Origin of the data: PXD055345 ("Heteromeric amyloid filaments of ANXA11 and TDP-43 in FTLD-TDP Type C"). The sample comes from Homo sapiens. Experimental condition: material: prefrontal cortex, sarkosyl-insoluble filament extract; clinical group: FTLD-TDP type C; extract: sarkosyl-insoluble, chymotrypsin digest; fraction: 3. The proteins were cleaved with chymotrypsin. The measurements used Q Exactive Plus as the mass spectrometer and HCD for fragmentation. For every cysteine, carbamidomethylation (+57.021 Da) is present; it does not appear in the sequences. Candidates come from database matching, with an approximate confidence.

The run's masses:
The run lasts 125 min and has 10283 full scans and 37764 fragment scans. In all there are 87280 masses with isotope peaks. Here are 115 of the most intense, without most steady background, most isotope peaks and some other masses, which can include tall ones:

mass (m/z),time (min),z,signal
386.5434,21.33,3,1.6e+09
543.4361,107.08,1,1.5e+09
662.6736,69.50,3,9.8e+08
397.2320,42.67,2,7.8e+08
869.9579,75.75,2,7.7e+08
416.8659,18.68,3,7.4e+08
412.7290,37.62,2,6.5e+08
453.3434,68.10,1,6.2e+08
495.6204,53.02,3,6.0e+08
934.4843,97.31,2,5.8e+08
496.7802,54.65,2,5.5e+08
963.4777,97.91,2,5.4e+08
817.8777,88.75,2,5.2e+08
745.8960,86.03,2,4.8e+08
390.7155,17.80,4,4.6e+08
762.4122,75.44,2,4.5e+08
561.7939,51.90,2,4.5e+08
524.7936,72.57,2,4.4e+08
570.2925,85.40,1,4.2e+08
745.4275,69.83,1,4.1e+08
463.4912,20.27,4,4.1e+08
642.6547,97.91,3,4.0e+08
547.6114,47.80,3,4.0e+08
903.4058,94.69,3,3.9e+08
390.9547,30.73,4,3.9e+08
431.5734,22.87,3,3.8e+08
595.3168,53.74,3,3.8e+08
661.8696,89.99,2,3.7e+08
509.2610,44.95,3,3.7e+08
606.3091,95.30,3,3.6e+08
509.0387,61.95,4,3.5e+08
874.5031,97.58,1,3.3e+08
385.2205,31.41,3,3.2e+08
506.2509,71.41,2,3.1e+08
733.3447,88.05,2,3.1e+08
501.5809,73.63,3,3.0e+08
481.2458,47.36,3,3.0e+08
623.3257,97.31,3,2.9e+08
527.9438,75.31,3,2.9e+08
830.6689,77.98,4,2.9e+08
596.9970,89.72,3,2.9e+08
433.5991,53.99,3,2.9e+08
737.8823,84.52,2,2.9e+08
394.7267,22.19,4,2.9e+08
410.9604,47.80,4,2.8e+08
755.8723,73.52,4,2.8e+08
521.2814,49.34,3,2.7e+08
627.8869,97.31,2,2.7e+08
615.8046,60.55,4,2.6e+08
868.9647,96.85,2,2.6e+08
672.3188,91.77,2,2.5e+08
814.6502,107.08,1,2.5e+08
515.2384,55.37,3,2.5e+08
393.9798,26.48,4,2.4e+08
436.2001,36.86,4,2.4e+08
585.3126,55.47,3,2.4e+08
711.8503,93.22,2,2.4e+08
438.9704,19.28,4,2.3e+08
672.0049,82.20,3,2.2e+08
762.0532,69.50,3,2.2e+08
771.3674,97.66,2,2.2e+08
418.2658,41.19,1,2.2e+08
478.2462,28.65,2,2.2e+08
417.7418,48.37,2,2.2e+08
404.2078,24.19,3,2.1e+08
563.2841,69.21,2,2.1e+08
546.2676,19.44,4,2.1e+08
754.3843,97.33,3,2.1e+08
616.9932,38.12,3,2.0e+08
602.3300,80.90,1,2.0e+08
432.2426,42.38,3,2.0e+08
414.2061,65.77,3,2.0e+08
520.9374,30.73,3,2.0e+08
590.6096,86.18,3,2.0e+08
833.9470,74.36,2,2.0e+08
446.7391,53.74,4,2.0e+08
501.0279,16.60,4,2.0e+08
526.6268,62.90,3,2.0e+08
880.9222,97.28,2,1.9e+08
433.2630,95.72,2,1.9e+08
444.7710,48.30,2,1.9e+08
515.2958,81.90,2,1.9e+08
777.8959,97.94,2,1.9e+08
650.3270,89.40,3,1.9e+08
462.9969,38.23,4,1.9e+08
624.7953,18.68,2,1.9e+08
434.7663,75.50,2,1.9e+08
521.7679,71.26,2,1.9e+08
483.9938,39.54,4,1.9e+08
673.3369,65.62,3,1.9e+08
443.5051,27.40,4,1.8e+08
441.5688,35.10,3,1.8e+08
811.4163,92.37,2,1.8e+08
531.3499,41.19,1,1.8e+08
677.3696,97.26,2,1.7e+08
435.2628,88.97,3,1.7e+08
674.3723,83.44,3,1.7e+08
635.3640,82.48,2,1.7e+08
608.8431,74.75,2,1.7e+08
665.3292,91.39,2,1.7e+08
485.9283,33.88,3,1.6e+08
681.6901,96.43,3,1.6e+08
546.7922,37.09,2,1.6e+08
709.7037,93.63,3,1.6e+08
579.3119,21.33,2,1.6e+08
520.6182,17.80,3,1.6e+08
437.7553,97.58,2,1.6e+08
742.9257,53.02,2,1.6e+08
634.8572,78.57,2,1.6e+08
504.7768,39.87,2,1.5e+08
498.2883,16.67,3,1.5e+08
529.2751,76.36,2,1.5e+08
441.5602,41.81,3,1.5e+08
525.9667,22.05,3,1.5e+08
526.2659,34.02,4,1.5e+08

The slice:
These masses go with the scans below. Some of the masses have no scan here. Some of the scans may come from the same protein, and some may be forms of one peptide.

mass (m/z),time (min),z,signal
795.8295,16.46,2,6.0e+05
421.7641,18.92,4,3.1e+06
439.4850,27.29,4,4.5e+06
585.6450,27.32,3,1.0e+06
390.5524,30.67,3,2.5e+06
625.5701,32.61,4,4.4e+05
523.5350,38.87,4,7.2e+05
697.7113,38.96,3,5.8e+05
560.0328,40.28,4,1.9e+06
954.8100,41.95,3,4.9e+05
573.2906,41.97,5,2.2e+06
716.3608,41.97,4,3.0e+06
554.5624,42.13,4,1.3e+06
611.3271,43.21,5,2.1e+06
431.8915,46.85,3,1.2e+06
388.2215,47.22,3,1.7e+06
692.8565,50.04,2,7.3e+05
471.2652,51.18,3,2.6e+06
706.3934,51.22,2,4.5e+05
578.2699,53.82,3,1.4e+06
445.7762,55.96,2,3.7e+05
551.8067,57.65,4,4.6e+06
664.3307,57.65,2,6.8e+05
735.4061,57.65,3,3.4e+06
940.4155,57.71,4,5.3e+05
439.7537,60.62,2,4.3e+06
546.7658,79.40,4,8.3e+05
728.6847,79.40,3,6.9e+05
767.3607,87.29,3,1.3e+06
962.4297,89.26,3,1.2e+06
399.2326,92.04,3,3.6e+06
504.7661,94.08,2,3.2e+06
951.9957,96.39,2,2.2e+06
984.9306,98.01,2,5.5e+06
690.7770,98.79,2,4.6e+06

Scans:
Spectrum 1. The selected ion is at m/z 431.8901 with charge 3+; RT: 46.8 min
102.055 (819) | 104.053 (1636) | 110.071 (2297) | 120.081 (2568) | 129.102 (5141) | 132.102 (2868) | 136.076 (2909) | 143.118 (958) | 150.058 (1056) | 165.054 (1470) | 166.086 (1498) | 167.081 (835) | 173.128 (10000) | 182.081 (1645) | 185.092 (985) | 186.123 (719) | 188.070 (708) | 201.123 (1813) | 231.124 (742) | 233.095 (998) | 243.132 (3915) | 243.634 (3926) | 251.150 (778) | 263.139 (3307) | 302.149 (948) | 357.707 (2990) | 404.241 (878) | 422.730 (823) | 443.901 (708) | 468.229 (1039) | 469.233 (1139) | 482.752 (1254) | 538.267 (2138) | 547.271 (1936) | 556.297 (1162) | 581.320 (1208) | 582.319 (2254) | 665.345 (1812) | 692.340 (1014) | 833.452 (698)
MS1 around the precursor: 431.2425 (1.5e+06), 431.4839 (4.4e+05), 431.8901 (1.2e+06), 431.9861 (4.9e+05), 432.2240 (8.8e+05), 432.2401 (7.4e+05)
Top candidate: SLEMANKKEML (very strong, 99%)
Protein: Small ribosomal subunit protein uS15m (MRPS15, P82914)
Identified fragments: 173.13 (a2), 263.14 (y2), 132.10 (y1), 538.27 (y9-H2O²⁺), 547.27 (y9²⁺), 201.12 (b2), 104.05 (imm M), 482.75 (y8²⁺), 102.06 (imm E), 833.45 (y7)

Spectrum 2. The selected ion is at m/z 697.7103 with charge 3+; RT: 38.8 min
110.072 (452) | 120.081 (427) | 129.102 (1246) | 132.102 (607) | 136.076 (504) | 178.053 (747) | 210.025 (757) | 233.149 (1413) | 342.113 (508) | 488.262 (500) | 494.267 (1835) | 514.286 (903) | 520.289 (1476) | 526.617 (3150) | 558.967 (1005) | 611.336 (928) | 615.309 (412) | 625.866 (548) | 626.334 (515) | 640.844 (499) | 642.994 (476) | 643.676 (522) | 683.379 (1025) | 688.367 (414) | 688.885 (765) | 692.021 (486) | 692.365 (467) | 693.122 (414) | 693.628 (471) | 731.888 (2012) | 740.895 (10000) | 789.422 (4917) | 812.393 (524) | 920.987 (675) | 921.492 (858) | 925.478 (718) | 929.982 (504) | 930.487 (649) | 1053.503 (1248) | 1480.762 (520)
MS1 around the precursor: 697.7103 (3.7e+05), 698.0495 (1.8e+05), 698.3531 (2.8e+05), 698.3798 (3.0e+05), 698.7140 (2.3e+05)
Top candidate: VVRKPAQSRLDDDPPPSTL (strong, 90%)
Protein: Small ribosomal subunit protein uS15m (MRPS15, P82914)
Identified fragments: 740.90 (b13²⁺), 789.42 (b14²⁺), 731.89 (b13-H2O²⁺), 233.15 (y2), 683.38 (b12²⁺), 611.34 (y6), 514.29 (y5), 921.49 (b17-H2O²⁺ iso1), 920.99 (b17-H2O²⁺), 930.49 (b17²⁺ iso1), 132.10 (y1), 625.87 (b11²⁺), 1480.76 (b13), 929.98 (b17²⁺)

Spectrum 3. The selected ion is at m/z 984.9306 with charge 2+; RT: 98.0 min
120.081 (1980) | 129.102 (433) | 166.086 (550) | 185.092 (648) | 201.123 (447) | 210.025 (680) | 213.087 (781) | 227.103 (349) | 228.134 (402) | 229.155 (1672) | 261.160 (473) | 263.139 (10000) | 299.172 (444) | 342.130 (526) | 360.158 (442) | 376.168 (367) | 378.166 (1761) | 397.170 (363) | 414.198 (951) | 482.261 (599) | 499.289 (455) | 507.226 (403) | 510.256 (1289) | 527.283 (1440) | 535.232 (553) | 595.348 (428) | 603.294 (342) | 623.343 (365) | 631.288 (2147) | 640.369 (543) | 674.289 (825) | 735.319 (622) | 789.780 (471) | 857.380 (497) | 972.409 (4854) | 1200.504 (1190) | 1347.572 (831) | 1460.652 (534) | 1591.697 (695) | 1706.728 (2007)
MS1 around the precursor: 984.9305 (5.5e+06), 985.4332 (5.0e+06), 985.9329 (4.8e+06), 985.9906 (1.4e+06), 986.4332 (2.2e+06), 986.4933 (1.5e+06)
Top candidate: MRDVEPEDPMFLMDPF (very strong, 99%)
Protein: Myeloid leukemia factor 2 (MLF2, Q15773)
Identified fragments: 263.14 (y2), 972.41 (b8), 631.29 (b5), 1706.73 (b14), 120.08 (imm F), 378.17 (y3), 1200.50 (b10), 1347.57 (b11), 674.29 (b11²⁺), 213.09 (internal DP), 1591.70 (b13), 185.09 (internal DP-CO), 735.32 (internal PMFLMD), 535.23 (b9²⁺), 166.09 (y1), 1460.65 (b12), 342.13 (internal PED), 857.38 (b7), 261.16 (internal FL), 360.16 (y3-H2O), 507.23 (internal FLMD), 376.17 (internal PMF), 227.10 (internal EP), 603.29 (a5)

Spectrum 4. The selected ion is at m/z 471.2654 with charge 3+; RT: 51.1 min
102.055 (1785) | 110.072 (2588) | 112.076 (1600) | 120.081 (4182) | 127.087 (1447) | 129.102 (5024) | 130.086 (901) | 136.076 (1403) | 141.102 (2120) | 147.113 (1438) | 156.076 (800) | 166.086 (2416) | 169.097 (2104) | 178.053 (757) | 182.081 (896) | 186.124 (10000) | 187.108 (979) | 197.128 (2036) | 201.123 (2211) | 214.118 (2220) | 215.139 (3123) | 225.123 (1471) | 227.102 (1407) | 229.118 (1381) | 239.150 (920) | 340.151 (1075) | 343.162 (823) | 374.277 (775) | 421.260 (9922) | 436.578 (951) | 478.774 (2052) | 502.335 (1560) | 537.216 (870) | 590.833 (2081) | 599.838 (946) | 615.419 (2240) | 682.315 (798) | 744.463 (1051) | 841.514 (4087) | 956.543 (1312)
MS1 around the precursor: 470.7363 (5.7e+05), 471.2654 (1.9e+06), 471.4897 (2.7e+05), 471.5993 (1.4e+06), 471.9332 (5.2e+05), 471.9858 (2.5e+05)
Top candidate: NVEIDPEIQKVK (very strong, 99%)
Protein: Keratin, type II cytoskeletal 1 (KRT1, P04264) (or a close relative), a common contaminant
Identified fragments: 186.12 (a2), 421.26 (y7²⁺), 129.10 (y1-H2O), 841.51 (y7), 615.42 (y5), 214.12 (b2), 201.12 (internal VE-CO), 590.83 (y10-H2O²⁺), 478.77 (y8²⁺), 102.06 (imm E), 502.34 (y4), 147.11 (y1), 227.10 (internal PE), 229.12 (internal VE), 956.54 (y8), 744.46 (y6), 599.84 (y10²⁺), 130.09 (y1-NH3), 343.16 (b3), 374.28 (y3)

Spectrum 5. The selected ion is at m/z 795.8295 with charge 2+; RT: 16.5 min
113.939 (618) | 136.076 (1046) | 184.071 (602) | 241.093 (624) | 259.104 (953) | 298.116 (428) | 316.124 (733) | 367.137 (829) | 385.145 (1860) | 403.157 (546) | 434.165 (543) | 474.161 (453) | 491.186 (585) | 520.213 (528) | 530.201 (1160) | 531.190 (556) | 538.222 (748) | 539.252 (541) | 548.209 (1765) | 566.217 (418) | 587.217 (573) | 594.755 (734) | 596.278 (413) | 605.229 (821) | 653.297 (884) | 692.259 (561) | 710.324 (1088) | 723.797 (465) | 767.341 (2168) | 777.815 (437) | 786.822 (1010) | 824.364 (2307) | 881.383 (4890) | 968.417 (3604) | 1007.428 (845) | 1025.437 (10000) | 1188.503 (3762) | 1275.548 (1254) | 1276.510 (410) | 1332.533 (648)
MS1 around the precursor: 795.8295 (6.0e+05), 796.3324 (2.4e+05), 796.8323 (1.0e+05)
Top candidate: GSGGGSYGSGGGGGGGRGSY (very strong, 99%)
Protein: Keratin, type II cytoskeletal 1 (KRT1, P04264) (or a close relative), a common contaminant
Identified fragments: 1025.44 (y13), 881.38 (y11), 1188.50 (y14), 968.42 (y12), 824.36 (y10), 767.34 (y9), 385.15 (b6-H2O), 548.21 (b7-H2O), 1275.55 (y15), 710.32 (y8), 136.08 (imm Y), 786.82 (parent-H2O²⁺), 259.10 (b4), 653.30 (y7), 1007.43 (y13-H2O), 605.23 (b8-H2O), 538.22 (a7), 594.76 (y14²⁺), 316.12 (b5), 241.09 (b4-H2O), 184.07 (b3-H2O), 692.26 (b9-H2O), 403.16 (b6), 539.25 (y5), 723.80 (y18²⁺), 298.12 (b5-H2O), 566.22 (b7), 596.28 (y6)

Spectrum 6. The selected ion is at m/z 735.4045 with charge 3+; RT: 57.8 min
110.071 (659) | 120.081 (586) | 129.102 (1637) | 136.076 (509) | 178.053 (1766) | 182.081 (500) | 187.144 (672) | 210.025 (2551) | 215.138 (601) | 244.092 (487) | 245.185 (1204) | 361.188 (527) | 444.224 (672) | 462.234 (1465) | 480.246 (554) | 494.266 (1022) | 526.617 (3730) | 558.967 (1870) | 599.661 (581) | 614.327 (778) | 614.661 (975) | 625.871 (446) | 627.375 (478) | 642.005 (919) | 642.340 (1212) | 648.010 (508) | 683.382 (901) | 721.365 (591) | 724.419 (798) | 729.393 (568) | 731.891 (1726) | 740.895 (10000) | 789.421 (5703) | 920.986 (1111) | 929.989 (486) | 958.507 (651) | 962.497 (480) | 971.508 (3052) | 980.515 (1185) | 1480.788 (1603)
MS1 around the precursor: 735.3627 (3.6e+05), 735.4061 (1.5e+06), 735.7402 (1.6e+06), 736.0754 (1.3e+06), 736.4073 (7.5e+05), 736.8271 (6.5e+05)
Against scan 2, this peptide measures about 113.08 Da heavier. The peaks in common include scan 2's b11²⁺, b12²⁺, b13, b13²⁺, b14²⁺ and b17²⁺. Moved by the same mass: scan 2's y1 to 245.19 (y2 here), y5 to 627.38 (y6 here), y6 to 724.42 (y7 here).
Top candidate: VVRKPAQSRLDDDPPPSTLL (strong, 90%)
Protein: Small ribosomal subunit protein uS15m (MRPS15, P82914)
Identified fragments: 740.90 (b13²⁺), 789.42 (b14²⁺), 971.51 (b18-H2O²⁺), 731.89 (b13-H2O²⁺), 1480.79 (b13), 245.19 (y2), 980.52 (b18²⁺), 920.99 (b17-H2O²⁺), 683.38 (b12²⁺), 724.42 (y7), 187.14 (internal TL-CO), 215.14 (internal TL), 729.39 (parent-H2O³⁺), 480.25 (internal PPPST), 929.99 (b17²⁺), 627.38 (y6), 625.87 (b11²⁺)

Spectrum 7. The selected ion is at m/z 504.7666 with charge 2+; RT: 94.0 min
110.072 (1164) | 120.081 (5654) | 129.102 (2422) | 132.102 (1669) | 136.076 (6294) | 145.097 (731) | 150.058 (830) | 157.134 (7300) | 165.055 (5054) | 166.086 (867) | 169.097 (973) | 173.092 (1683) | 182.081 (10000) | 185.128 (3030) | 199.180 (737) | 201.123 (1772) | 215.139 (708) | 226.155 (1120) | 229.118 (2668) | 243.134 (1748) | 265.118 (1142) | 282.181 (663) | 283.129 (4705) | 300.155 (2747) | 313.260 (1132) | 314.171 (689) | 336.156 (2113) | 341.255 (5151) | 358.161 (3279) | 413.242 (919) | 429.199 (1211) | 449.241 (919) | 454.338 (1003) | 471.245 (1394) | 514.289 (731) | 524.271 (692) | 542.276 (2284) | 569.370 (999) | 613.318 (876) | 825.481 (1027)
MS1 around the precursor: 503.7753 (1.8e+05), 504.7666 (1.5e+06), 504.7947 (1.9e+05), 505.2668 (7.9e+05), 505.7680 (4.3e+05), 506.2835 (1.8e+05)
Top candidate: ALDIEIATY (weak, 50%) or ALDLEIATY (weak, 50%)
Mass alone cannot separate the I and L versions.
Protein: Keratin, type II cytoskeletal 1 (KRT1, P04264) (or a close relative), a common contaminant
Identified fragments (best match): 182.08 (y1), 157.13 (a2), 136.08 (imm Y), 283.13 (y2), 358.16 (internal DIE), 185.13 (b2), 300.16 (b3), 229.12 (internal LD), 542.28 (b5), 336.16 (y3-H2O), 201.12 (internal LD-CO), 243.13 (internal IE), 173.09 (internal AT), 471.25 (internal LDIE), 265.12 (y2-H2O), 413.24 (b4), 449.24 (y4-H2O), 145.10 (internal AT-CO), 514.29 (a5), 215.14 (internal IE-CO), 524.27 (b5-H2O), 314.17 (internal EIA)

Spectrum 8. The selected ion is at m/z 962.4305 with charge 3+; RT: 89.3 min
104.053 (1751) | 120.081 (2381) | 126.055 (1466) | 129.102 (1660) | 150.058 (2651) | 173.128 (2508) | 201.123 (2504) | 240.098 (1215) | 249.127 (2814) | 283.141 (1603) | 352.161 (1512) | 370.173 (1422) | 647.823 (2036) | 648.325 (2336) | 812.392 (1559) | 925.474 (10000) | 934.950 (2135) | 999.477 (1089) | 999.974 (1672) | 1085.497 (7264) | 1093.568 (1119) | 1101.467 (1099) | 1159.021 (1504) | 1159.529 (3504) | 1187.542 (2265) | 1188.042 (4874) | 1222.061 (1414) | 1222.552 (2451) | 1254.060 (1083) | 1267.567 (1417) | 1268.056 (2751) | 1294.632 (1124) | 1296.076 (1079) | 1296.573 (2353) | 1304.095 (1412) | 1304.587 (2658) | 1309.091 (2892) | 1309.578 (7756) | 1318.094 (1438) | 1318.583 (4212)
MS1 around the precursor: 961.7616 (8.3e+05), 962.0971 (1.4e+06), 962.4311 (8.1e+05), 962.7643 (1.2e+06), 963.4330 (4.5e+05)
Top candidate: unassigned

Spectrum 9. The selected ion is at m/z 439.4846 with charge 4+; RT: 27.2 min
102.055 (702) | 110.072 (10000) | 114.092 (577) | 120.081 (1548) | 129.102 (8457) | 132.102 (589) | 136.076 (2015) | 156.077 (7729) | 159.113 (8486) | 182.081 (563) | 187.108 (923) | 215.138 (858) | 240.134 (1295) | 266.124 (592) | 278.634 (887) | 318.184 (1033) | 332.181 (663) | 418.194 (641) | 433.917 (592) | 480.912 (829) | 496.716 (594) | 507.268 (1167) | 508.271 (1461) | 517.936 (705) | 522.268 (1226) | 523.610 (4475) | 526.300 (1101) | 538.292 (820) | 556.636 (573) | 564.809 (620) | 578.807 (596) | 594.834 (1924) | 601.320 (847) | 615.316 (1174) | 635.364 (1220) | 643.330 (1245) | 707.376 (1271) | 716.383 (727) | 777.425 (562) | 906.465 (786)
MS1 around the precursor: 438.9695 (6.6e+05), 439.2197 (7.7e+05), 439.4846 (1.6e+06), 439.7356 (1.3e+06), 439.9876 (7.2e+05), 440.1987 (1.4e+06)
Top candidate: SVKIRSYEEHLEKH (strong, 90%)
Protein: Small ribosomal subunit protein uS15m (MRPS15, P82914)
Identified fragments: 110.07 (imm H), 159.11 (a2), 156.08 (y1), 523.61 (y12³⁺), 136.08 (imm Y), 615.32 (b10²⁺), 526.30 (y4), 187.11 (b2), 480.91 (y11³⁺), 102.06 (imm E), 332.18 (y5²⁺), 556.64 (y13³⁺)

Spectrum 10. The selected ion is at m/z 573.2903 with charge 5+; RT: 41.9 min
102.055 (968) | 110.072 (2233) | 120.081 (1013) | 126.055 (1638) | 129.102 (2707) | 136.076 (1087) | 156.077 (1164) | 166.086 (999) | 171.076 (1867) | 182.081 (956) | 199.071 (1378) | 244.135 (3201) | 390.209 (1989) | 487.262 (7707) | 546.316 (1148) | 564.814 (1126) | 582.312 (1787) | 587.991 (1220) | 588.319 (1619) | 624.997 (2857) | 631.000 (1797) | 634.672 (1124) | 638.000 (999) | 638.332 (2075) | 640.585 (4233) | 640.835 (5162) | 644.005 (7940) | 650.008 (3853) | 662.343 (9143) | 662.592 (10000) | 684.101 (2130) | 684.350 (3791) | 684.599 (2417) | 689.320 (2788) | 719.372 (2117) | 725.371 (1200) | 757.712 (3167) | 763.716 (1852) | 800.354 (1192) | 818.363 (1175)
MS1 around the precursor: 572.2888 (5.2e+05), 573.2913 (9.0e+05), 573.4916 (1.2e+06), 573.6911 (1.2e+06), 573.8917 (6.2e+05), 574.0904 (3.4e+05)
Top candidate: ESSGAGGRRAEGPPRLAIQGPEDSPSRQ (strong, 90%)
Protein: Myeloid leukemia factor 2 (MLF2, Q15773)
Identified fragments: 487.26 (y4), 650.01 (b20³⁺), 244.14 (y4²⁺), 689.32 (y6), 390.21 (y3), 763.72 (b23³⁺), 631.00 (b19³⁺), 588.32 (b18³⁺), 199.07 (b2-H2O), 725.37 (b22³⁺), 800.35 (y7-H2O), 818.36 (y7), 102.06 (a1)

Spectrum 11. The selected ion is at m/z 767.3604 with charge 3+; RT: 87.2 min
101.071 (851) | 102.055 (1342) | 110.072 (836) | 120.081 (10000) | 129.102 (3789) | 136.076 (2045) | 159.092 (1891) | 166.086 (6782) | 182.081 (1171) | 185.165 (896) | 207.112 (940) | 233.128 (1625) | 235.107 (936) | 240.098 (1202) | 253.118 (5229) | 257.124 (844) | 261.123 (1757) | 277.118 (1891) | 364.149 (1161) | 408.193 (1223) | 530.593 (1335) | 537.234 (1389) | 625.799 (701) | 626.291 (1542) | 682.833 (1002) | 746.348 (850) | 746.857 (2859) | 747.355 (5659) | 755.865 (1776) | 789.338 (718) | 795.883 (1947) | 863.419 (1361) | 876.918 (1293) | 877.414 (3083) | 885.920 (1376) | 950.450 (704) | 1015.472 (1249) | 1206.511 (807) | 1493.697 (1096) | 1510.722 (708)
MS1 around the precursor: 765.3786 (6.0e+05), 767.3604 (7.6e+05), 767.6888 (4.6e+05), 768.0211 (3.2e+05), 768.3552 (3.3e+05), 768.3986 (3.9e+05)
Top candidate: QQVDTSTRTHNLEPYFESF at M+1 (strong, 90%)
Protein: Keratin, type II cytoskeletal 1 (KRT1, P04264) (or a close relative), a common contaminant
Identified fragments: 120.08 (imm F), 166.09 (y1), 747.36 (b13-NH3²⁺), 253.12 (y2), 877.41 (b15-NH3²⁺), 746.86 (b13-H2O²⁺), 136.08 (imm Y), 795.88 (b14-NH3²⁺), 277.12 (internal FE), 755.87 (b13²⁺), 261.12 (internal PY), 233.13 (internal PY-CO), 626.29 (b11-NH3²⁺), 537.23 (internal EPYF), 885.92 (b15²⁺), 102.06 (imm E), 876.92 (b15-H2O²⁺), 1015.47 (b17-NH3²⁺), 408.19 (internal PYF), 240.10 (b2-NH3), 364.15 (y3-H2O), 1493.70 (b13-NH3), 682.83 (b12-NH3²⁺), 235.11 (y2-H2O), 101.07 (a1), 257.12 (b2), 110.07 (imm H), 789.34 (y6), 1510.72 (b13), 950.45 (b16-H2O²⁺), 625.80 (b11-H2O²⁺)

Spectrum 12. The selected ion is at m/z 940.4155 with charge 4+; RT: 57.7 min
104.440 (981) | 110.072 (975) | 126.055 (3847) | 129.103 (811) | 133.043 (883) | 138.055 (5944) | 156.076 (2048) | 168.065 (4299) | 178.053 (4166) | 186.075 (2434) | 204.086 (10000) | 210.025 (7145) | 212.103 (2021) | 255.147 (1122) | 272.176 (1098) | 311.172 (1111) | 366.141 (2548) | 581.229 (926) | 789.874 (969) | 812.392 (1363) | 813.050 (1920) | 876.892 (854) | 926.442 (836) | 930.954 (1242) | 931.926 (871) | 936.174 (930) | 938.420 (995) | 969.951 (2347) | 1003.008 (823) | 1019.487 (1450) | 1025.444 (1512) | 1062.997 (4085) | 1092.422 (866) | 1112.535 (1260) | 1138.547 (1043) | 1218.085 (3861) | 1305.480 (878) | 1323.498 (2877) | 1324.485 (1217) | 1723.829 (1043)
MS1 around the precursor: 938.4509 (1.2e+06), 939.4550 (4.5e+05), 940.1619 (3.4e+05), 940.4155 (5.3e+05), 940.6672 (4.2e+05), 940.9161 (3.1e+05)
Top candidate: EGEESRMSGECAPNVSVSVSTSHTTISGGGSRGGGGGGY at M+1 (strong, 90%)
Protein: Keratin, type II cytoskeletal 1 (KRT1, P04264) (or a close relative), a common contaminant
Identified fragments: 1063.00 (y24²⁺), 1218.09 (y27²⁺), 1323.50 (b12), 969.95 (y22²⁺), 1025.44 (y13), 1019.49 (y23²⁺), 812.39 (y27³⁺), 1112.54 (y25²⁺), 311.17 (internal PNV), 938.42 (y12), 110.07 (imm H), 133.04 (imm C(cam)), 1305.48 (b12-H2O), 1092.42 (b10), 876.89 (y20²⁺), 926.44 (y21²⁺)

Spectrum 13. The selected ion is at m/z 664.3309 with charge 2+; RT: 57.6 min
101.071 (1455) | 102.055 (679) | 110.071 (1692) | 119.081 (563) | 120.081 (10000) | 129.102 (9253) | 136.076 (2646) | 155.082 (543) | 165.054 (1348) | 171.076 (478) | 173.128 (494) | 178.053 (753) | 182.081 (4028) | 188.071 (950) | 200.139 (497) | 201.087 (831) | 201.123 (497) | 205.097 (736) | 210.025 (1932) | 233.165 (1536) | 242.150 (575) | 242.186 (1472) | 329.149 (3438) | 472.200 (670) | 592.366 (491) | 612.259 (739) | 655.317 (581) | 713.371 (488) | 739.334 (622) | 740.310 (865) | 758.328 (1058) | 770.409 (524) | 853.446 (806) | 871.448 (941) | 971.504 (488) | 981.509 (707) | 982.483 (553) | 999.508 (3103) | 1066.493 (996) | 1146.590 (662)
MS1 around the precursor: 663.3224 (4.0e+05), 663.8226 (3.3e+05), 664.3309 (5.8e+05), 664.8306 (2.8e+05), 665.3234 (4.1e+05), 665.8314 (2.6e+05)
Top candidate: KLPSTGEGTQFY (very strong, 99%)
Protein: Heme oxygenase 2 (HMOX2, P30519)
Identified fragments: 120.08 (imm F), 182.08 (y1), 329.15 (y2), 999.51 (b10), 136.08 (imm Y), 242.19 (b2), 101.07 (imm Q), 871.45 (b9), 853.45 (b9-H2O), 981.51 (b10-H2O), 102.06 (imm E), 472.20 (internal PSTGE), 1146.59 (b11), 655.32 (parent-H2O²⁺), 982.48 (b10-NH3), 770.41 (b8), 713.37 (b7)

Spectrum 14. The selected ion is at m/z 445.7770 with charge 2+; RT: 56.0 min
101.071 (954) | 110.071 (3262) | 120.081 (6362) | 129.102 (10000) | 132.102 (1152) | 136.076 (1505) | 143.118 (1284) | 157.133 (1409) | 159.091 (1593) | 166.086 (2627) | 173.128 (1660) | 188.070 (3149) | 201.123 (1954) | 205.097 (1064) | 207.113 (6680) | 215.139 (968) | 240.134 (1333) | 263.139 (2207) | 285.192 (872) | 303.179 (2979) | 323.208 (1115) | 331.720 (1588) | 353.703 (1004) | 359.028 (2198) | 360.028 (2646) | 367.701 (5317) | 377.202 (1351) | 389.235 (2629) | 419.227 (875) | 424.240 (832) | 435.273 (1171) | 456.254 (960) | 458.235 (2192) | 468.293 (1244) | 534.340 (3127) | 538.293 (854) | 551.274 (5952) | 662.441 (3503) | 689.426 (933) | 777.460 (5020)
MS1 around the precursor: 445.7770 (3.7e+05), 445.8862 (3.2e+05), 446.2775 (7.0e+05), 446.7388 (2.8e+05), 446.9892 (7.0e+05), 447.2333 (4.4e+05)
Top candidate: IDKVRFL (very strong, 98%)
Protein: Keratin, type II cytoskeletal 1 (KRT1, P04264) (or a close relative), a common contaminant
Identified fragments: 120.08 (imm F), 777.46 (y6), 662.44 (y5), 534.34 (y4), 389.24 (y6²⁺), 201.12 (a2), 331.72 (y5²⁺), 435.27 (y3), 132.10 (y1), 323.21 (y5-NH3²⁺)

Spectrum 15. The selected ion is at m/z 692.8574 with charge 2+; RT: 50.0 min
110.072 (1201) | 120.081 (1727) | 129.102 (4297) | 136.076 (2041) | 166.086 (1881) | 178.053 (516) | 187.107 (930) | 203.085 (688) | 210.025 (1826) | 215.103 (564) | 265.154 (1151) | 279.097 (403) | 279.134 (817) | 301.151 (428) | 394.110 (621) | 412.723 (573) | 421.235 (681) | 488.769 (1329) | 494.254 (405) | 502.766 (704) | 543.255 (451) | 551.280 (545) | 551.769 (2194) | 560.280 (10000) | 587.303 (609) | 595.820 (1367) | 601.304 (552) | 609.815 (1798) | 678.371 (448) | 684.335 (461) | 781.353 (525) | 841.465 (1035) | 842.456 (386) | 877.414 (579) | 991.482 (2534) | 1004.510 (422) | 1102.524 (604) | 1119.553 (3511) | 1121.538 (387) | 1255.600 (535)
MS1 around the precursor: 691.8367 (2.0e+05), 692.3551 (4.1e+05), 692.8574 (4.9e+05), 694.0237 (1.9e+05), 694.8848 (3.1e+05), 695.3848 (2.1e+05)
Top candidate: KNLRNTNYDVF at M+1 (very strong, 99%)
Protein: Small ribosomal subunit protein uS15m (MRPS15, P82914)
Identified fragments: 560.28 (b9²⁺), 1119.55 (b9), 551.77 (b9-NH3²⁺), 136.08 (imm Y), 166.09 (y1), 609.82 (b10²⁺), 120.08 (imm F), 265.15 (y2), 841.47 (b7), 187.11 (internal DV-CO), 502.77 (b8²⁺), 421.24 (b7²⁺), 1102.52 (b9-NH3), 412.72 (b7-NH3²⁺), 215.10 (internal DV), 601.30 (b10-NH3²⁺), 551.28 (b9-H2O²⁺), 1255.60 (y10), 494.25 (b8-NH3²⁺), 279.10 (internal YD)

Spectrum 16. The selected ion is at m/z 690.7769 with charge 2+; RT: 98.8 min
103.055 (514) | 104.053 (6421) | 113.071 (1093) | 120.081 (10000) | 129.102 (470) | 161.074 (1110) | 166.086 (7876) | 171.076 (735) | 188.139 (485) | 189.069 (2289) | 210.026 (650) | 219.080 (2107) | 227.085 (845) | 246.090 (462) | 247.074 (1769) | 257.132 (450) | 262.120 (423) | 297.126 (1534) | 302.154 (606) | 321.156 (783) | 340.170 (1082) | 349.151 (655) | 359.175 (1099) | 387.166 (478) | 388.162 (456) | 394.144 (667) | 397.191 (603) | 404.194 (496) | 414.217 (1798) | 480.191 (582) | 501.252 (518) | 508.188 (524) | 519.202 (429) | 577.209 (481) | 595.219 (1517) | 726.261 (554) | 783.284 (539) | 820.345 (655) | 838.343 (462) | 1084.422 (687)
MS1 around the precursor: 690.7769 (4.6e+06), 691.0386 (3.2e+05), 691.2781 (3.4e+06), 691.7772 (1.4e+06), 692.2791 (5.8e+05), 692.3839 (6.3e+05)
Top candidate: GMLGMSGGFMDMF (very strong, 99%)
Protein: Myeloid leukemia factor 2 (MLF2, Q15773)
Identified fragments: 120.08 (imm F), 166.09 (y1), 104.05 (imm M), 189.07 (b2), 219.08 (internal MS), 247.07 (internal MD), 297.13 (y2), 161.07 (a2), 359.18 (b4), 1084.42 (b11), 394.14 (y3-H2O), 349.15 (internal SGGF), 820.35 (b9-H2O), 302.15 (b3), 262.12 (internal GGF)

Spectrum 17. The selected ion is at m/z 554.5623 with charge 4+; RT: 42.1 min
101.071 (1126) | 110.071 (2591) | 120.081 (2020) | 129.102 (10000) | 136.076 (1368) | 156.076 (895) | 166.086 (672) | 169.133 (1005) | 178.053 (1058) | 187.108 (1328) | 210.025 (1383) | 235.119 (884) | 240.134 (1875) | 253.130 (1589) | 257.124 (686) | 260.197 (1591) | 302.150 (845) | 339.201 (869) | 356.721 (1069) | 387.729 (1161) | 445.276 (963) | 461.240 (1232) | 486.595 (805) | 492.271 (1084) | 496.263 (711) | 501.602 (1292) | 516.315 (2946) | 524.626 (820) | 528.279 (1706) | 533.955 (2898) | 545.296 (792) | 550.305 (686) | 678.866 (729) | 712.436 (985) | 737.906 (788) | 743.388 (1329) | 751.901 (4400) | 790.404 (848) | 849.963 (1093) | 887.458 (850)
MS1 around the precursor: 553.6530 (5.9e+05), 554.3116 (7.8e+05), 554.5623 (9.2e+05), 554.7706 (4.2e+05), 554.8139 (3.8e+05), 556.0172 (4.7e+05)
Top candidate: KEKIEAEKGRDAFPVAGQKL at M+1 (strong, 90%)
Protein: UV excision repair protein RAD23 homolog A (RAD23A, P54725)
Identified fragments: 751.90 (b13²⁺), 516.32 (y5), 533.96 (b14³⁺), 120.08 (imm F), 240.13 (b2-H2O), 260.20 (y2), 743.39 (b13-NH3²⁺), 501.60 (b13³⁺), 101.07 (imm Q), 849.96 (b15²⁺), 356.72 (y7²⁺), 712.44 (y7), 445.28 (y4), 257.12 (internal AGQ)

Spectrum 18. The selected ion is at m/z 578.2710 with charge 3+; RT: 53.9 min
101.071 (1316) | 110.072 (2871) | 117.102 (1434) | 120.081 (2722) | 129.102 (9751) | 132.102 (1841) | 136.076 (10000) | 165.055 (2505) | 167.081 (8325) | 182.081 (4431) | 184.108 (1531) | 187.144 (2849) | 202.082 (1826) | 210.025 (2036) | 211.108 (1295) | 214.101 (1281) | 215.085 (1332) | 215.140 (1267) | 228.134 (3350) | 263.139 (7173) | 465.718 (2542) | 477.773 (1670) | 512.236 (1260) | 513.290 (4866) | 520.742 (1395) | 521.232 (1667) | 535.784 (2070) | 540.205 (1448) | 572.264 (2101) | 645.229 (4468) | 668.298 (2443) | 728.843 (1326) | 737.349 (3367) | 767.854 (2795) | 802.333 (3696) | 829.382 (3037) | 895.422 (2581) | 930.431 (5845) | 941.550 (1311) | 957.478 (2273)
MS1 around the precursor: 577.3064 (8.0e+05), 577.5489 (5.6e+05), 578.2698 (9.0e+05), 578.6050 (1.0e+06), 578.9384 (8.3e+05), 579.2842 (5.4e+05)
Top candidate: QMSNSDIKERFTNY (strong, 90%)
Protein: Transmembrane anterior posterior transformation protein 1 homolog (TAPT1, Q6NXT6)
Identified fragments: 136.08 (imm Y), 645.23 (b6-H2O), 182.08 (y1), 737.35 (y12²⁺), 829.38 (y6), 767.85 (b13-NH3²⁺), 120.08 (imm F), 957.48 (y7), 572.26 (parent-H2O³⁺), 535.78 (y8²⁺), 728.84 (y12-NH3²⁺), 101.07 (a1)

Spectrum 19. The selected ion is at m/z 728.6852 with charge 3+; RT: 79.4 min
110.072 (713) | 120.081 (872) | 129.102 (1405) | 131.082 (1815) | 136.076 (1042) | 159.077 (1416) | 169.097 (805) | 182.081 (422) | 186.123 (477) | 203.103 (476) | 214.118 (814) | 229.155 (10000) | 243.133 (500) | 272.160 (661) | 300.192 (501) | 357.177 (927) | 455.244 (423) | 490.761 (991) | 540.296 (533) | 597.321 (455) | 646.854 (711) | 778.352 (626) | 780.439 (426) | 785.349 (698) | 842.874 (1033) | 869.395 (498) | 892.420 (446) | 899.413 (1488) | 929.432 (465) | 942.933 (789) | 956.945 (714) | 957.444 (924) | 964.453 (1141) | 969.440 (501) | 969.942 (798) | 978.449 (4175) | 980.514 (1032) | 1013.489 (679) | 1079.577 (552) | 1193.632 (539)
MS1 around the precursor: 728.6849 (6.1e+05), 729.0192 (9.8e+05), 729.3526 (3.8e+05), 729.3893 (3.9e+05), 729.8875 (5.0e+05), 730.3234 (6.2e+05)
Top candidate: SALEEEMERNKDHPAFAPL (strong, 90%)
Protein: Heme oxygenase 2 (HMOX2, P30519)
Identified fragments: 229.16 (y2), 978.45 (b17²⁺), 131.08 (a2), 159.08 (b2), 957.44 (y16²⁺ iso1), 120.08 (imm F), 169.10 (internal PA), 969.94 (b17-NH3²⁺), 942.93 (b16²⁺), 956.95 (y16²⁺), 110.07 (imm H), 785.35 (b13²⁺), 1013.49 (y17²⁺), 272.16 (b3), 300.19 (y3), 969.44 (b17-H2O²⁺), 243.13 (internal LE), 869.40 (b15²⁺), 892.42 (y15²⁺)

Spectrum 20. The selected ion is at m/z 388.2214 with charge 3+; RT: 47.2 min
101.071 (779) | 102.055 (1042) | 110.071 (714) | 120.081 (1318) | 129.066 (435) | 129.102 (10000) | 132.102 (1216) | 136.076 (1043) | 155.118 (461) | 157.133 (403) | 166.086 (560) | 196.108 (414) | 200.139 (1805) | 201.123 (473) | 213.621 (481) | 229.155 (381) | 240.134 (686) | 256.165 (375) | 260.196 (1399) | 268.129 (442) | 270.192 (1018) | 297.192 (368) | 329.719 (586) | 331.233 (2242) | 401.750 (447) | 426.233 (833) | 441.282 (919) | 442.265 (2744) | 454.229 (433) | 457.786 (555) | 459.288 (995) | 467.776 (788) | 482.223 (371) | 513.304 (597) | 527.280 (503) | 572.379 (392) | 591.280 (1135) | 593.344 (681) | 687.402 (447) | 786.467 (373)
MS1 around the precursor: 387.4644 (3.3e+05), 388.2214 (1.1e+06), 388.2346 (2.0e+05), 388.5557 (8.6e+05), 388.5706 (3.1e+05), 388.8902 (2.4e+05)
Top candidate: M[+15.9949]TKVDLQAKL (very strong, 99%)
Protein: Keratin, type II cytoskeletal 1 (KRT1, P04264) (or a close relative), a common contaminant
Identified fragments: 442.27 (y4-NH3), 331.23 (y3), 260.20 (y2), 132.10 (y1), 591.28 (b5), 459.29 (y4), 441.28 (y4-H2O), 101.07 (imm Q), 457.79 (y8²⁺), 527.28 (b5-CH4SO), 687.40 (y6), 572.38 (y5), 786.47 (y7)

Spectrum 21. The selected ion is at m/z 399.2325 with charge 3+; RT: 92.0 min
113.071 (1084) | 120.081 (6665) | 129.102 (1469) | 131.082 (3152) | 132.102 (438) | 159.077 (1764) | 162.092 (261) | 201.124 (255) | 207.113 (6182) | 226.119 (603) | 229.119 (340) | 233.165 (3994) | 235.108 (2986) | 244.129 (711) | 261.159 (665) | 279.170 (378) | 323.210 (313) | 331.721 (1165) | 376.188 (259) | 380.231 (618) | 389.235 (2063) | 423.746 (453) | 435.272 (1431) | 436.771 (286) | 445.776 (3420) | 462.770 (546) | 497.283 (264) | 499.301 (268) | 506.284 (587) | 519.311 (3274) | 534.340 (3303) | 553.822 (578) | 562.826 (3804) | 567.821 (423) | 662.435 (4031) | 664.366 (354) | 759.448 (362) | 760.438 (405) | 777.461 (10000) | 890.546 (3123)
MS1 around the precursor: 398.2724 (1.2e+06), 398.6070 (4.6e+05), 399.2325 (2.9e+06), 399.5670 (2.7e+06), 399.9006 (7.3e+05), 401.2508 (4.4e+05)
Relative to scan 14, the neutral mass is about 305.14 Da heavier. Recurring here: that scan's y1, y3, y4, y5, y5²⁺, y6 and y6²⁺.
Top candidate: ASFIDKVRFL (very strong, 99%)
Protein: Keratin, type II cytoskeletal 1 (KRT1, P04264) (or a close relative), a common contaminant
Identified fragments: 777.46 (y6), 120.08 (imm F), 207.11 (internal SF-CO), 662.44 (y5), 562.83 (y9²⁺), 445.78 (y7²⁺), 534.34 (y4), 519.31 (y8²⁺), 131.08 (a2), 890.55 (y7), 235.11 (internal SF), 389.24 (y6²⁺), 159.08 (b2), 435.27 (y3), 331.72 (y5²⁺), 244.13 (internal DK), 261.16 (y2-H2O), 380.23 (y6-H2O²⁺), 553.82 (y9-H2O²⁺), 132.10 (y1), 760.44 (y6-NH3), 279.17 (y2), 759.45 (y6-H2O), 229.12 (internal ID), 323.21 (y5-NH3²⁺), 436.77 (y7-H2O²⁺), 499.30 (internal DKVR), 376.19 (internal FID), 201.12 (internal ID-CO)

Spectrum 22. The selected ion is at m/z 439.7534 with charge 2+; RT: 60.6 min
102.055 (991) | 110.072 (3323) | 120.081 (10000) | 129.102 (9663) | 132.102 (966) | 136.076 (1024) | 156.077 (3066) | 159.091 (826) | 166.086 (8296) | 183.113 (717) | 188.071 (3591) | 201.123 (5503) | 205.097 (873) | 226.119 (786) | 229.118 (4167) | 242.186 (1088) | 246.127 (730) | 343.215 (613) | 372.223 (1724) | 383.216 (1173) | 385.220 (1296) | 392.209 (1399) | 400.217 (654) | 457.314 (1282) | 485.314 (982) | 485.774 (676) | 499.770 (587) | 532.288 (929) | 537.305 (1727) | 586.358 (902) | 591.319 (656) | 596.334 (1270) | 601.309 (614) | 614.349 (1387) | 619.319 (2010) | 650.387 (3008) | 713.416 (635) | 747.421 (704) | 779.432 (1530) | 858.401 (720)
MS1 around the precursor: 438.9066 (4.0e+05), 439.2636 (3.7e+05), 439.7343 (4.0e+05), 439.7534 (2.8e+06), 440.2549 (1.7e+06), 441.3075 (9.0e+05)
Top candidate: VEIKGSVF (strong, 95%)
Protein: Transmembrane anterior posterior transformation protein 1 homolog (TAPT1, Q6NXT6)
Identified fragments: 120.08 (imm F), 166.09 (y1), 201.12 (a2), 229.12 (b2), 650.39 (y6), 537.31 (y5), 372.22 (internal KGSV), 779.43 (y7), 614.35 (b6), 596.33 (b6-H2O), 242.19 (internal IK), 102.06 (imm E), 586.36 (a6), 713.42 (b7)

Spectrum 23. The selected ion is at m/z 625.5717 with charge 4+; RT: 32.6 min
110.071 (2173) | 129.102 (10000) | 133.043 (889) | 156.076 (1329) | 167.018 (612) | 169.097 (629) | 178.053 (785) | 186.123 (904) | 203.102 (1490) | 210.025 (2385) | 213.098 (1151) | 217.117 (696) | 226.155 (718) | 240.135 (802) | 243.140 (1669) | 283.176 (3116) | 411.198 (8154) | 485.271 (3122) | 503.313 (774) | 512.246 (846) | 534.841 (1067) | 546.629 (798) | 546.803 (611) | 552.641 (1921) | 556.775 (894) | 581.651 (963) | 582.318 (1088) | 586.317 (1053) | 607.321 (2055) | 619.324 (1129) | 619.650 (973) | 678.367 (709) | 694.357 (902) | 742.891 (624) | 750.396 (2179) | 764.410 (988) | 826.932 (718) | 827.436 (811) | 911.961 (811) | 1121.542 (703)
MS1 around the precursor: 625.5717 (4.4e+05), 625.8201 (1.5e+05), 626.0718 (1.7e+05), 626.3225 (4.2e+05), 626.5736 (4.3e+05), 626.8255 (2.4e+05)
Top candidate: VKEAKMEEKLSNPPATCTPGKPS (strong, 90%)
Protein: Transmembrane anterior posterior transformation protein 1 homolog (TAPT1, Q6NXT6)
Identified fragments: 485.27 (y5), 243.14 (y5²⁺), 203.10 (y2), 586.32 (y6), 186.12 (b5³⁺), 694.36 (b12²⁺), 556.78 (y11²⁺), 133.04 (imm C(cam)), 827.44 (b15²⁺ iso1), 826.93 (b15²⁺), 742.89 (b13²⁺)

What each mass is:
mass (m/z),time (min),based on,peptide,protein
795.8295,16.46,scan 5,GSGGGSYGSGGGGGGGRGSY,"KRT1 (or a close relative), a contaminant"
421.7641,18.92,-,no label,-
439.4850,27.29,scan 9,SVKIRSYEEHLEKH,MRPS15
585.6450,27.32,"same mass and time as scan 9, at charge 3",SVKIRSYEEHLEKH,MRPS15
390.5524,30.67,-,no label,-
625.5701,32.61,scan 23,VKEAKMEEKLSNPPATCTPGKPS,TAPT1
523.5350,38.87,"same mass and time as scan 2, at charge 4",VVRKPAQSRLDDDPPPSTL,MRPS15
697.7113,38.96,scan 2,VVRKPAQSRLDDDPPPSTL,MRPS15
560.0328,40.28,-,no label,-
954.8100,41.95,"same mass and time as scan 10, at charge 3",ESSGAGGRRAEGPPRLAIQGPEDSPSRQ,MLF2
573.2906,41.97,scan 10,ESSGAGGRRAEGPPRLAIQGPEDSPSRQ,MLF2
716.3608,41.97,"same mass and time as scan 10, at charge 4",ESSGAGGRRAEGPPRLAIQGPEDSPSRQ,MLF2
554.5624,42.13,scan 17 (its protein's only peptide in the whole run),KEKIEAEKGRDAFPVAGQKL at M+1,RAD23A (rests on one peptide)
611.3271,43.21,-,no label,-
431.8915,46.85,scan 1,SLEMANKKEML,MRPS15
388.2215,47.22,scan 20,M[+15.9949]TKVDLQAKL,"KRT1 (or a close relative), a contaminant"
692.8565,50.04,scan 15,KNLRNTNYDVF at M+1,MRPS15
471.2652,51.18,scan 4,NVEIDPEIQKVK,"KRT1 (or a close relative), a contaminant"
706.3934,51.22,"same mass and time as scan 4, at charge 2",NVEIDPEIQKVK,"KRT1 (or a close relative), a contaminant"
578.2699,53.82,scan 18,QMSNSDIKERFTNY,TAPT1
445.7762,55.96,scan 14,IDKVRFL,"KRT1 (or a close relative), a contaminant"
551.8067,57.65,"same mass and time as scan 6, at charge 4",VVRKPAQSRLDDDPPPSTLL,MRPS15
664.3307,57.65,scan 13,KLPSTGEGTQFY,HMOX2
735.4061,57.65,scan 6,VVRKPAQSRLDDDPPPSTLL,MRPS15
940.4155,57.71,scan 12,EGEESRMSGECAPNVSVSVSTSHTTISGGGSRGGGGGGY at M+1,"KRT1 (or a close relative), a contaminant"
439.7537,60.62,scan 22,VEIKGSVF,TAPT1
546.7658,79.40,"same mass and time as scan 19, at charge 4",SALEEEMERNKDHPAFAPL,HMOX2
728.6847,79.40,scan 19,SALEEEMERNKDHPAFAPL,HMOX2
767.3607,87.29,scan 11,QQVDTSTRTHNLEPYFESF at M+1,"KRT1 (or a close relative), a contaminant"
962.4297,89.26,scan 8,no label,-
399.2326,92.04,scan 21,ASFIDKVRFL,"KRT1 (or a close relative), a contaminant"
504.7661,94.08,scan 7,ALDIEIATY (I or L uncertain),"KRT1 (or a close relative), a contaminant"
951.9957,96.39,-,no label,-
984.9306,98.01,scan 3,MRDVEPEDPMFLMDPF,MLF2
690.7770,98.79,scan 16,GMLGMSGGFMDMF,MLF2

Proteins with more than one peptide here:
- Scans 1, 2, 6, 9 and 15: 5 peptides of Small ribosomal subunit protein uS15m (MRPS15, P82914). These scans cover residues 54-73, 94-104, 133-146 and 168-178 of its 257 residues.
- Scans 3, 10 and 16: 3 peptides of Myeloid leukemia factor 2 (MLF2, Q15773). These scans cover residues 5-20, 68-80 and 215-242 of its 248 residues.
- Scans 4, 5, 7, 11, 12, 14, 20 and 21: 8 peptides of Keratin, type II cytoskeletal 1 (KRT1, P04264), a common contaminant. These scans cover residues 166-177, 192-201, 216-234, 296-305, 474-482, 487-525 and 533-552 of its 644 residues. 3 of the peptides could also come from a close relative.
- Scans 13 and 19: 2 peptides of Heme oxygenase 2 (HMOX2, P30519). These scans cover residues 79-97 and 176-187 of its 316 residues.
- Scans 18, 22 and 23: 3 peptides of Transmembrane anterior posterior transformation protein 1 homolog (TAPT1, Q6NXT6). These scans cover residues 284-291, 301-314 and 458-480 of its 567 residues.